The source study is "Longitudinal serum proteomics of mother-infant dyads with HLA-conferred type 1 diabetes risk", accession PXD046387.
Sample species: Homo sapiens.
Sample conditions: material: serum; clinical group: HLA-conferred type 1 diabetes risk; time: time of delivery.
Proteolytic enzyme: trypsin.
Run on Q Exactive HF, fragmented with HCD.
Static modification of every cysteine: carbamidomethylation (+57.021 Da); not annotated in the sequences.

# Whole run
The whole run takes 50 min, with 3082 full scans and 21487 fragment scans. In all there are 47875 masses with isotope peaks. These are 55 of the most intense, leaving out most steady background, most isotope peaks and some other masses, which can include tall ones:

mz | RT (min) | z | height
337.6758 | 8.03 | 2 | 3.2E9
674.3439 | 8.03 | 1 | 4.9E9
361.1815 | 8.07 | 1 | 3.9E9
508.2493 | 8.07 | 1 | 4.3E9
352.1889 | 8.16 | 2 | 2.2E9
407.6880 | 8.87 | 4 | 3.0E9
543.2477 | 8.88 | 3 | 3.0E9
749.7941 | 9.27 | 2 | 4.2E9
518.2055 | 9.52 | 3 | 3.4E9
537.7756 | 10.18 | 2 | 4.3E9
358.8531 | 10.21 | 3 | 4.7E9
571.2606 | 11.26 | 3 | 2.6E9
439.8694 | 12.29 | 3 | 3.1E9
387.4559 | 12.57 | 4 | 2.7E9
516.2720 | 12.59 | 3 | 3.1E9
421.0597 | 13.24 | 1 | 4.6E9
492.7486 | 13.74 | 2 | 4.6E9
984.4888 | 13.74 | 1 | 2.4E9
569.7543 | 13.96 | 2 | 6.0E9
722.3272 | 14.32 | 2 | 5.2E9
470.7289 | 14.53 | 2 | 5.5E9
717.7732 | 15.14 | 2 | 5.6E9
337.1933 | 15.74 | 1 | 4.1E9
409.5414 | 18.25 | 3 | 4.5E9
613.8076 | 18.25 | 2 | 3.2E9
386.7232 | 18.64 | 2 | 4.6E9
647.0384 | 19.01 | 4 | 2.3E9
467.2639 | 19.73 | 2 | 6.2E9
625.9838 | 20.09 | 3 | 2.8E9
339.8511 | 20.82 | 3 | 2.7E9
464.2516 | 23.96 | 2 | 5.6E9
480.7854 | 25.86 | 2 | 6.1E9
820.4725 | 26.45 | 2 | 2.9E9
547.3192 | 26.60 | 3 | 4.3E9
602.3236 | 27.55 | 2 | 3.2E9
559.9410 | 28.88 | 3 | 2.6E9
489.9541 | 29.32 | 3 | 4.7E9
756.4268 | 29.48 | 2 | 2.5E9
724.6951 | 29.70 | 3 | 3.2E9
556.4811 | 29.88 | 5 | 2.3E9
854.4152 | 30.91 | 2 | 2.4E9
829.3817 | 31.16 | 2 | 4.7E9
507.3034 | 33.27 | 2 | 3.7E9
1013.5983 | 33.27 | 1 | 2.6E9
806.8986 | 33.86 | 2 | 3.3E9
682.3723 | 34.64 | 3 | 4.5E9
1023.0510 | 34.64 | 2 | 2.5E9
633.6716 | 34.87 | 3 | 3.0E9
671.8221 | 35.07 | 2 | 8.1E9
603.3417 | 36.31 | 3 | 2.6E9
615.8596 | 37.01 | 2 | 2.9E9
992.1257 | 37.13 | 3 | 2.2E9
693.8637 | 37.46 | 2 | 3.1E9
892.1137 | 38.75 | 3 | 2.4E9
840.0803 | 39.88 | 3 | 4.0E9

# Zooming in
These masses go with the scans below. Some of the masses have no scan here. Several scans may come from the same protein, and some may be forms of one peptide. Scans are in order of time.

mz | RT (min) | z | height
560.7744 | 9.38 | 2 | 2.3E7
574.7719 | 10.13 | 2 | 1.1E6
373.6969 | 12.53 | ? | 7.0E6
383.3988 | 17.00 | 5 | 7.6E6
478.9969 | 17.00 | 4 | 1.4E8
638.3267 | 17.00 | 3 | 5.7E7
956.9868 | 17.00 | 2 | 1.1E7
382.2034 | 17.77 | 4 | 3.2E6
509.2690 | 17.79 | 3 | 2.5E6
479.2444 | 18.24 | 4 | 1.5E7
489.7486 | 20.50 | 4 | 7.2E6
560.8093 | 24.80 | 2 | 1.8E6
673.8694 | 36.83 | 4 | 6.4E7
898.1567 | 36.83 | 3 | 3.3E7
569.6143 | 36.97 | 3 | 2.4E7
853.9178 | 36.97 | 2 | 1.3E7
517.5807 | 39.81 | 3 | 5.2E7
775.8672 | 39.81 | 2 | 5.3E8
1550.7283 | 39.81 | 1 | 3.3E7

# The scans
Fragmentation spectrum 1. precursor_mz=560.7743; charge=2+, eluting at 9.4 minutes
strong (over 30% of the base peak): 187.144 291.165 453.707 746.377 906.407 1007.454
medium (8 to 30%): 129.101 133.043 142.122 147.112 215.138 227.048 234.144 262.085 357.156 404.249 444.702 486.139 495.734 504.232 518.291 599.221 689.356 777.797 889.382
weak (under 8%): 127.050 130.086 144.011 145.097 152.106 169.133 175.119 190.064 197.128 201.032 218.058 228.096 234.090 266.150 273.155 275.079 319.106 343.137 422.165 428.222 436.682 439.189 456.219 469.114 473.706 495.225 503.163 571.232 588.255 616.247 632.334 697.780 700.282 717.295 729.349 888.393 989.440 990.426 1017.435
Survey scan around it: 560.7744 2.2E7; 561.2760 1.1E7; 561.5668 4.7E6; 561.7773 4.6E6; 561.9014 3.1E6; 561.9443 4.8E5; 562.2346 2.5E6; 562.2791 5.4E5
Labelled peaks:
746.38 → y_8
906.41 → y_9
187.14 → a_2
291.17 → y_3
453.71 → y_9 2+
1007.45 → y_10
133.04 → imm C(cam)
215.14 → b_2
689.36 → y_7
262.09 → int. TC
404.25 → y_4
889.38 → y_9-NH3
129.10 → y_1-H2O
518.29 → y_5
234.14 → y_2
504.23 → y_10 2+
357.16 → b_3-H2O
147.11 → y_1
444.70 → y_9-H2O 2+
632.33 → y_6
729.35 → y_8-NH3
234.09 → int. TC-CO
218.06 → int. CG
197.13 → b_2-H2O
989.44 → y_10-H2O
888.39 → y_9-H2O
275.08 → int. CGG
717.30 → b_7
130.09 → y_1-NH3
343.14 → int. GGNN
190.06 → int. CG-CO
990.43 → y_10-NH3
495.23 → y_10-H2O 2+
273.16 → y_3-H2O
319.11 → int. TCG
Likeliest peptide: ITCGGNNIGSK
ID confidence: firm
From: Immunoglobulin lambda variable 3-21 (IGLV3-21, P80748) (or a close relative)

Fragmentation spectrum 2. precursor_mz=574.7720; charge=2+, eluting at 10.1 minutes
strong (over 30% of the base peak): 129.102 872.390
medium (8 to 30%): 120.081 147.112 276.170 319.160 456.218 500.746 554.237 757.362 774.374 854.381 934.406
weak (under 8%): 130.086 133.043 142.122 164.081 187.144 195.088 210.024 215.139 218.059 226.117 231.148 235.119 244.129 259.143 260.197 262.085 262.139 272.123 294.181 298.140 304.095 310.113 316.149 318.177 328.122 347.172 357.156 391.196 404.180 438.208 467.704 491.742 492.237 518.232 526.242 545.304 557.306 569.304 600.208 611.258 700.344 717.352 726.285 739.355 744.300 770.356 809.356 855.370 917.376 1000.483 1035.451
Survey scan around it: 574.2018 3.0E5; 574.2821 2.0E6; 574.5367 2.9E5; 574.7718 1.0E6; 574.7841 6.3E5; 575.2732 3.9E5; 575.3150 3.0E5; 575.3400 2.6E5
Against scan 1, this peptide measures about 28.00 Da heavier. The peaks in common include scan 1's b_2 and y_1. Shifted by that mass: scan 1's y_2 to 262.14, y_3 to 319.16, y_7 to 717.35, y_8 to 774.37, y_9 to 934.41.
Labelled peaks:
129.10 → y_1-H2O
774.37 → y_8
934.41 → y_9
319.16 → y_3
147.11 → y_1
187.14 → a_2
133.04 → imm C(cam)
130.09 → y_1-NH3
717.35 → y_7
1035.45 → y_10
215.14 → b_2
262.14 → y_2
467.70 → y_9 2+
244.13 → y_2-H2O
917.38 → y_9-NH3
347.17 → a_3
357.16 → b_3-H2O
518.23 → y_10 2+
Likeliest peptide: ITCGGNNIGS(fo)K
ID confidence: good
From: Immunoglobulin lambda variable 3-21 (IGLV3-21, P80748) (or a close relative)

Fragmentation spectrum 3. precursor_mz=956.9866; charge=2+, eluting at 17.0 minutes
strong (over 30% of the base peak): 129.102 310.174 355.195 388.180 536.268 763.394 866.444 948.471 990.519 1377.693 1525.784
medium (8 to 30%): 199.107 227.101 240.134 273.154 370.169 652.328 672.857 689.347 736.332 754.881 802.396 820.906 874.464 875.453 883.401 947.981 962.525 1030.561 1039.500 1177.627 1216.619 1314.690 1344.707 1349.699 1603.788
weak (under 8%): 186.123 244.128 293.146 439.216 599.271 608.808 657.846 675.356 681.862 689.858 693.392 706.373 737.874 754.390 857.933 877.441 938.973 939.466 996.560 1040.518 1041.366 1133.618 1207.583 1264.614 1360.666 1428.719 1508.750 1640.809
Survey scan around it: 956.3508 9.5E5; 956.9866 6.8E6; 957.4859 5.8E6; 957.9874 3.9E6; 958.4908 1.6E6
Labelled peaks:
763.39 → y_13 2+
388.18 → b_4
536.27 → y_4
1525.78 → y_13
866.44 → b_16 2+
1377.69 → b_13
310.17 → y_2
355.20 → int. PEK
948.47 → p-NH3 2+
227.10 → int. PE
1349.70 → a_13
1177.63 → y_10
802.40 → b_15 2+
1039.50 → b_9
1030.56 → y_9
874.46 → y_8
370.17 → b_4-H2O
754.88 → y_13-NH3 2+
1314.69 → y_11
736.33 → b_7
820.91 → y_14 2+
947.98 → p-H2O 2+
883.40 → b_8
689.35 → b_13 2+
199.11 → int. PE-CO
652.33 → int. PNHFR
273.15 → b_3
1603.79 → b_15
1360.67 → b_13-NH3
1508.75 → y_13-NH3
1640.81 → y_14
737.87 → b_14 2+
857.93 → b_16-NH3 2+
1264.61 → b_12
439.22 → y_3
754.39 → y_13-H2O 2+
1207.58 → b_11
599.27 → b_6
706.37 → y_6
186.12 → int. GK
1428.72 → y_12
293.15 → y_2-NH3
657.85 → y_11 2+
244.13 → int. KD
Likeliest peptide: SGKDPNHFRPAGLPEKY
ID confidence: firm
From: Serum amyloid A-1 protein (SAA1, P0DJI8)

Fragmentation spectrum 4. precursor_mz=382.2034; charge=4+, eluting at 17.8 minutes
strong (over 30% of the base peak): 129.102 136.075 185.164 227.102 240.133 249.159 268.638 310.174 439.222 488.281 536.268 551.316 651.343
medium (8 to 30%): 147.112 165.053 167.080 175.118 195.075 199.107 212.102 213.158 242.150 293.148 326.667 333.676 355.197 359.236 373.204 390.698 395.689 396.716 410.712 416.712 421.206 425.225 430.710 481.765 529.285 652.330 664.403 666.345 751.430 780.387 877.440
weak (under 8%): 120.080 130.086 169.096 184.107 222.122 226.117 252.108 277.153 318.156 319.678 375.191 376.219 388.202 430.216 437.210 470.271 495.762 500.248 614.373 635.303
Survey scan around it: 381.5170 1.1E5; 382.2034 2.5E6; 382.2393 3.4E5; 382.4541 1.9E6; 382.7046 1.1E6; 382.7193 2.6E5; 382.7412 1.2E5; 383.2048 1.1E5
Relative to scan 3, the neutral mass is about 387.17 Da lighter. Recurring here: scan 3's y_2, y_3 and y_4. Moved by the same mass, divided by the ion's charge: that scan's b_6 to 212.10 (b_2 here), b_9 to 652.33 (b_5 here), b_12 to 877.44 (b_8 here), b_13 2+ to 495.76 (b_9 2+ here).
Labelled peaks:
439.22 → y_3
136.08 → imm Y
310.17 → y_2
268.64 → y_4 2+
536.27 → y_4
326.67 → b_5 2+
430.71 → b_8-NH3 2+
877.44 → b_8
355.20 → int. PEK
421.21 → y_3-H2O
410.71 → b_7 2+
212.10 → b_2
242.15 → int. AGL
293.15 → b_8 3+
652.33 → b_5
195.08 → b_2-NH3
495.76 → b_9 2+
226.12 → int. PAG
318.16 → b_5-NH3 2+
430.22 → b_8-H2O 2+
635.30 → b_5-NH3
120.08 → imm F
184.11 → a_2
375.19 → b_6 2+
Likeliest peptide: PNHFRPAGLPEKY
ID confidence: firm
From: Serum amyloid A-1 protein (SAA1, P0DJI8) (or a close relative)

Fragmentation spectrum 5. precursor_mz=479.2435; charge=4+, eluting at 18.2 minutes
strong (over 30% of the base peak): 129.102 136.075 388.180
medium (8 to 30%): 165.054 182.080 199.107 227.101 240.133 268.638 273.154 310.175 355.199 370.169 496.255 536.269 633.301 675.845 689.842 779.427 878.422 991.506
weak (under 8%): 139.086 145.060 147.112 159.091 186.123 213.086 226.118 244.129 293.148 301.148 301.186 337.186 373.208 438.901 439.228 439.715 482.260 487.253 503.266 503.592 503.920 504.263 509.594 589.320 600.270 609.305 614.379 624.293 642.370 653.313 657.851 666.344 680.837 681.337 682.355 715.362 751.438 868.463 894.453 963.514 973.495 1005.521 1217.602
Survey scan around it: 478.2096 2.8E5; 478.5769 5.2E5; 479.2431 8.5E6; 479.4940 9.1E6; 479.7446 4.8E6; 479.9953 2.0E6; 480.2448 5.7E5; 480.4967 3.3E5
Against scan 3, the neutral mass is about 0.99 Da heavier. Shared peaks include that scan's b_3, b_4, y_2, y_4 and y_11 2+. Moved by the same mass, divided by the ion's charge: scan 3's b_13 2+ to 689.84.
Labelled peaks:
388.18 → b_4
136.08 → imm Y
227.10 → int. PE
182.08 → y_1
689.84 → b_13 2+
633.30 → b_12 2+
310.18 → y_2
536.27 → y_4
199.11 → int. PE-CO
370.17 → b_4-H2O
273.15 → b_3
268.64 → y_4 2+
186.12 → int. GK
226.12 → int. PAG
301.15 → int. GKD
657.85 → y_11 2+
244.13 → int. KD
681.34 → b_13-NH3 2+
438.90 → y_11 3+
509.59 → y_13 3+
589.32 → y_10 2+
680.84 → b_13-H2O 2+
145.06 → b_2
293.15 → y_2-NH3
624.29 → b_12-H2O 2+
213.09 → int. DP
715.36 → y_12 2+
653.31 → int. PN(deam)HFR
Likeliest peptide: SGKDPN(deam)HFRPAGLPEKY
ID confidence: firm
From: Serum amyloid A-1 protein (SAA1, P0DJI8)

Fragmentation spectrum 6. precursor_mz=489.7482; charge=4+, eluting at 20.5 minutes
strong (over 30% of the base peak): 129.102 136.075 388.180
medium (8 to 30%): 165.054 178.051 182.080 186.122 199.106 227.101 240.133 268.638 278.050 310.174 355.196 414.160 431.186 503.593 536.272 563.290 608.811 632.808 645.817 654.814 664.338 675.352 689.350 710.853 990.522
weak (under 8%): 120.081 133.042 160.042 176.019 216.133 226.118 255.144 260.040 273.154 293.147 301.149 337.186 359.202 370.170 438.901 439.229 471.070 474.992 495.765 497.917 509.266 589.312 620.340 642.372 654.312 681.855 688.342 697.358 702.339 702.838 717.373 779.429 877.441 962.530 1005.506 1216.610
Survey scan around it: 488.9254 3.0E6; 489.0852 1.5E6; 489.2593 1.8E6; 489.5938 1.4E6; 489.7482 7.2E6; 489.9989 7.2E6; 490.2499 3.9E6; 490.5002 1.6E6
Labelled peaks:
136.08 → imm Y
182.08 → y_1
431.19 → b_4
536.27 → y_4
689.35 → y_6-NH3
310.17 → y_2
710.85 → b_13 2+
355.20 → int. PEK
268.64 → y_4 2+
414.16 → b_4-NH3
654.81 → b_12 2+ M+1
702.84 → b_13-NH3 2+ M+1
509.27 → y_13 3+
654.31 → b_12 2+
301.15 → int. GKD
702.34 → b_13-NH3 2+
337.19 → int. PEK-H2O
226.12 → int. PAG
438.90 → y_11 3+
120.08 → imm F
293.15 → y_2-NH3
Likeliest peptide: (carb)-SGKDPNHFRPAGLPEKY
ID confidence: speculative
From: Serum amyloid A-1 protein (SAA1, P0DJI8), if the peptide is right

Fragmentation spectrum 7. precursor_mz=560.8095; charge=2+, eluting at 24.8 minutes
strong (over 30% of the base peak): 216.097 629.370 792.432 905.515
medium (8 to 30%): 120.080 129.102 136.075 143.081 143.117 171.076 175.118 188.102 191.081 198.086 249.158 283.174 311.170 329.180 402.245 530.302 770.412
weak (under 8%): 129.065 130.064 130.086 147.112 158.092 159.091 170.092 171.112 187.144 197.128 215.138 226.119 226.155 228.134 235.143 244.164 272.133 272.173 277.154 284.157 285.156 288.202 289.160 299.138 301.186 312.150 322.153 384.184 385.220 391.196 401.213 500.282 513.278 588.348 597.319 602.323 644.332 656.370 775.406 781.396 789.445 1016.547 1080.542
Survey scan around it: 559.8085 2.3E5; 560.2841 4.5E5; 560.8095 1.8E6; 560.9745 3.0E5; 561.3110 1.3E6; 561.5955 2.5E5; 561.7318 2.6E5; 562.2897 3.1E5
Labelled peaks:
792.43 → y_6
905.52 → y_7
216.10 → b_2
188.10 → a_2
175.12 → y_1
198.09 → b_2-H2O
311.17 → b_3-H2O
329.18 → b_3
120.08 → imm F
187.14 → int. TI-CO
775.41 → y_6-NH3
301.19 → a_3
312.15 → b_3-NH3
285.16 → int. QK(fo)
158.09 → y_1-NH3
197.13 → int. TI-H2O
215.14 → int. TI
Likeliest peptide: NTIQK(fo)FVSR
ID confidence: speculative
Next best: NTIQKFVS(fo)R - speculative
Too few site-determining ions to place the modification firmly.
From: Mitogen-activated protein kinase kinase kinase 1 (MAP3K1, Q13233), if the peptide is right

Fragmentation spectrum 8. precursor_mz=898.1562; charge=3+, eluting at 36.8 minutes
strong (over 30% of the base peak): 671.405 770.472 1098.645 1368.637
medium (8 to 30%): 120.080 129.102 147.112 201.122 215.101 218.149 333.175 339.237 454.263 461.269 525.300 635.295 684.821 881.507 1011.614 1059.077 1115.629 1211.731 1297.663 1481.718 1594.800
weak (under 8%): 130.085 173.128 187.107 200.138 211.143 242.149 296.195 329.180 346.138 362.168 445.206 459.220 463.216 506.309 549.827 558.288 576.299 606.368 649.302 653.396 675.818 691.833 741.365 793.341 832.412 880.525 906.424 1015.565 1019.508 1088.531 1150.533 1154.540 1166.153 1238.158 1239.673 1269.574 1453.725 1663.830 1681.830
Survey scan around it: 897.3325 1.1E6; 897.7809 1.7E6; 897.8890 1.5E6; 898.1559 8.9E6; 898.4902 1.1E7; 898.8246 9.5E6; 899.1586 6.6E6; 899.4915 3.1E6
Labelled peaks:
671.41 → y_6
1098.65 → y_10
1368.64 → b_12
770.47 → y_7
1481.72 → b_13
120.08 → imm F
881.51 → y_8-NH3
218.15 → y_2
1011.61 → y_9
129.10 → y_1-H2O
1059.08 → y_19 2+
454.26 → int. PLKD
339.24 → int. PLK
684.82 → b_12 2+
1211.73 → y_11
215.10 → b_2
461.27 → y_4
525.30 → int. PLKDA
1594.80 → b_14
333.18 → y_3
147.11 → y_1
201.12 → y_2-NH3
1115.63 → y_20 2+
1166.15 → y_21 2+
1239.67 → y_22 2+
1238.16 → b_22 2+
329.18 → int. SLQ
1150.53 → b_10
741.37 → b_13 2+
549.83 → y_10 2+
463.22 → b_4
242.15 → int. LQ
445.21 → b_4-H2O
362.17 → b_3
675.82 → b_12-H2O 2+
187.11 → a_2
653.40 → y_6-H2O
880.53 → y_8-H2O
200.14 → y_2-H2O
130.09 → y_1-NH3
1453.73 → a_13
1681.83 → b_15
832.41 → b_15-H2O 2+
606.37 → y_11 2+
1663.83 → b_15-H2O
1015.57 → y_18 2+
576.30 → b_5
649.30 → b_11 2+
506.31 → y_9 2+
558.29 → b_5-H2O
211.14 → int. PL
Likeliest peptide: VDFTLSSERDFALLSLQVPLKDAK
ID confidence: firm
From: Complement C4-B (C4B, P0C0L5) (or a close relative)

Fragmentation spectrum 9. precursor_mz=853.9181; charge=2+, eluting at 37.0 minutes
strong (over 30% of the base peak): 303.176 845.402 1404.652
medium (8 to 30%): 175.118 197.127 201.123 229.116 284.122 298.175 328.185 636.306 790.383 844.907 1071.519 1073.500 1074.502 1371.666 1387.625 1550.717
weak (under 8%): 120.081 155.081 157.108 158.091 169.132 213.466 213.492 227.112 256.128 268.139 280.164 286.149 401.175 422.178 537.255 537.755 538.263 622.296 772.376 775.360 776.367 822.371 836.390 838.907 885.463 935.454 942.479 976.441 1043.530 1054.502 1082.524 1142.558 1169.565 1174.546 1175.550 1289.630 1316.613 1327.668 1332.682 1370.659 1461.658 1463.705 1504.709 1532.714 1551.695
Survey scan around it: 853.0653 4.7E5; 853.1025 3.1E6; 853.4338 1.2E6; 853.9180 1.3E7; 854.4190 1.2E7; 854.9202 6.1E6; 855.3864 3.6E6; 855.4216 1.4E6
Labelled peaks:
303.18 → y_3
1404.65 → b_12
845.40 → p-NH3 2+
175.12 → y_1
844.91 → p-H2O 2+
1071.52 → b_9
636.31 → y_6
1550.72 → y_14
1387.63 → b_12-NH3
1169.57 → y_11
120.08 → imm F
1142.56 → b_10
822.37 → y_8
1532.71 → b_14
158.09 → y_1-NH3
157.11 → y_1-H2O
885.46 → b_7
1463.71 → y_13
1289.63 → b_11
1316.61 → y_12
935.45 → y_9
942.48 → b_8
286.15 → y_3-NH3
1504.71 → a_14
1054.50 → b_9-NH3
772.38 → b_6
1082.52 → y_10
401.18 → y_4-NH3
227.11 → b_2-NH3
1043.53 → a_9
1461.66 → b_13
Likeliest peptide: RSFFSFLGEAFDGAR
ID confidence: firm
From: Serum amyloid A-1 protein (SAA1, P0DJI8) (or a close relative)

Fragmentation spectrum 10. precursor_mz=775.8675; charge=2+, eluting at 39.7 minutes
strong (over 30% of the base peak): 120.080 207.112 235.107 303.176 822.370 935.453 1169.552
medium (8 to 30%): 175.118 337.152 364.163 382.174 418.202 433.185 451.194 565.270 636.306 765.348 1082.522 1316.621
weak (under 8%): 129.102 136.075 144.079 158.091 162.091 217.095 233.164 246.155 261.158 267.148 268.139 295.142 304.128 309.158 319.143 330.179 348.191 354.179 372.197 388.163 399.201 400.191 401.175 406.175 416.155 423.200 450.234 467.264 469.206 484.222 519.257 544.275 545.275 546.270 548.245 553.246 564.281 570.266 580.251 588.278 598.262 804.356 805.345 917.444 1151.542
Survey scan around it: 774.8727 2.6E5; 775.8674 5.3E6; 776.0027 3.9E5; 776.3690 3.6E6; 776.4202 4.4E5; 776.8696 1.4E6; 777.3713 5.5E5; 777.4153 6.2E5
Against scan 9, the neutral mass is about 156.10 Da lighter. Recurring here: scan 9's y_1, y_3, y_6, y_8, y_9, y_10, y_11 and y_12.
Labelled peaks:
822.37 → y_8
303.18 → y_3
207.11 → a_2
120.08 → imm F
235.11 → b_2
935.45 → y_9
1169.55 → y_11
636.31 → y_6
418.20 → y_4
1082.52 → y_10
451.19 → b_4-H2O
364.16 → b_3-H2O
565.27 → y_5
382.17 → b_3
765.35 → y_7
1316.62 → y_12
175.12 → y_1
469.21 → b_4
401.18 → y_4-NH3
400.19 → y_4-H2O
598.26 → b_5-H2O
233.16 → int. FL-CO
217.10 → b_2-H2O
330.18 → int. SFL-H2O
804.36 → y_8-H2O
261.16 → int. FL
348.19 → int. SFL
267.15 → int. FF-CO
295.14 → int. FF
1151.54 → y_11-H2O
548.25 → y_5-NH3
805.35 → y_8-NH3
158.09 → y_1-NH3
246.16 → y_2
354.18 → a_3
917.44 → y_9-H2O
Likeliest peptide: SFFSFLGEAFDGAR
ID confidence: firm
From: Serum amyloid A-1 protein (SAA1, P0DJI8) (or a close relative)

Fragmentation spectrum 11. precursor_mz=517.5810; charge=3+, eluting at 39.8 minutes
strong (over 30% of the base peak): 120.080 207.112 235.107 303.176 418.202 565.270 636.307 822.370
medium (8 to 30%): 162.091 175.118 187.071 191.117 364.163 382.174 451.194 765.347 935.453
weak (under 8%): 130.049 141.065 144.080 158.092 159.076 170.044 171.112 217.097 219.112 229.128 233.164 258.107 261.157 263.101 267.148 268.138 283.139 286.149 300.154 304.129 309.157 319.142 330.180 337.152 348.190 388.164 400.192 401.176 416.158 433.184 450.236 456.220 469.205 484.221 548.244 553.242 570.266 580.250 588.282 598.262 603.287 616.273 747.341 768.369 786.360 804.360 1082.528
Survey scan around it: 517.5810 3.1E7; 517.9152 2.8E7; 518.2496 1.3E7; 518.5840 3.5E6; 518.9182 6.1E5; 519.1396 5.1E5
The same neutral mass as scan 10, at another charge and at about the same time. Shared peaks include scan 10's y_3, y_4, y_5, y_6, y_7, y_8, y_9 and y_10.
Labelled peaks:
120.08 → imm F
303.18 → y_3
207.11 → a_2
565.27 → y_5
418.20 → y_4
636.31 → y_6
822.37 → y_8
235.11 → b_2
364.16 → b_3-H2O
175.12 → y_1
187.07 → int. GE
451.19 → b_4-H2O
765.35 → y_7
935.45 → y_9
382.17 → b_3
191.12 → int. AF-CO
217.10 → b_2-H2O
233.16 → int. FL-CO
598.26 → b_5-H2O
158.09 → y_1-NH3
159.08 → int. GE-CO
401.18 → y_4-NH3
286.15 → y_3-NH3
283.14 → y_5 2+
804.36 → y_8-H2O
258.11 → int. GEA
263.10 → int. FD
261.16 → int. FL
469.21 → b_4
1082.53 → y_10
219.11 → int. AF
548.24 → y_5-NH3
330.18 → int. SFL-H2O
747.34 → y_7-H2O
300.15 → int. LGE
229.13 → y_2-NH3
400.19 → y_4-H2O
616.27 → b_5
171.11 → int. LG
348.19 → int. SFL
768.37 → b_7-H2O
588.28 → a_5
Likeliest peptide: SFFSFLGEAFDGAR
ID confidence: firm
From: Serum amyloid A-1 protein (SAA1, P0DJI8) (or a close relative)

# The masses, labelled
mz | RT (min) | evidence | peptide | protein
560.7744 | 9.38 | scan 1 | ITCGGNNIGSK | IGLV3-21 (or a close relative)
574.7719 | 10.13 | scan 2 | ITCGGNNIGS(fo)K | IGLV3-21 (or a close relative)
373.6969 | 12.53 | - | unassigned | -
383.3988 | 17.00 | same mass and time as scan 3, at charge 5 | SGKDPNHFRPAGLPEKY | SAA1
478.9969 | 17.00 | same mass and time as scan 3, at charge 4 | SGKDPNHFRPAGLPEKY | SAA1
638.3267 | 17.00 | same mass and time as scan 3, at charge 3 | SGKDPNHFRPAGLPEKY | SAA1
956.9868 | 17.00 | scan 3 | SGKDPNHFRPAGLPEKY | SAA1
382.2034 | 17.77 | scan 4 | PNHFRPAGLPEKY | SAA1 (or a close relative)
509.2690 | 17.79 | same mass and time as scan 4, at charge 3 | PNHFRPAGLPEKY | SAA1 (or a close relative)
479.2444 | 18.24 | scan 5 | SGKDPN(deam)HFRPAGLPEKY | SAA1
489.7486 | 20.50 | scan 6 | (carb)-SGKDPNHFRPAGLPEKY (only a guess) | SAA1, if the peptide is right
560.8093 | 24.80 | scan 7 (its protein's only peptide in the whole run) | NTIQK(fo)FVSR (only a guess) | MAP3K1, if the peptide is right (rests on one peptide)
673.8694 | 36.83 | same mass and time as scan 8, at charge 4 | VDFTLSSERDFALLSLQVPLKDAK | C4B (or a close relative)
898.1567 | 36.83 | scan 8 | VDFTLSSERDFALLSLQVPLKDAK | C4B (or a close relative)
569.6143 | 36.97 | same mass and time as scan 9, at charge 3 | RSFFSFLGEAFDGAR | SAA1 (or a close relative)
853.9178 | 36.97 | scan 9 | RSFFSFLGEAFDGAR | SAA1 (or a close relative)
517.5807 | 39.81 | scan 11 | SFFSFLGEAFDGAR | SAA1 (or a close relative)
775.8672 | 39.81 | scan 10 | SFFSFLGEAFDGAR | SAA1 (or a close relative)
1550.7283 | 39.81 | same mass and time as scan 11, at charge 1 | SFFSFLGEAFDGAR | SAA1 (or a close relative)

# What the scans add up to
- Scans 3, 4, 5, 9, 10 and 11: 4 peptides of Serum amyloid A-1 protein (SAA1, P0DJI8). These scans cover residues 19-33 and 106-122 of its 122 residues. 3 of the peptides could also come from a close relative. Scan 6 may belong here too.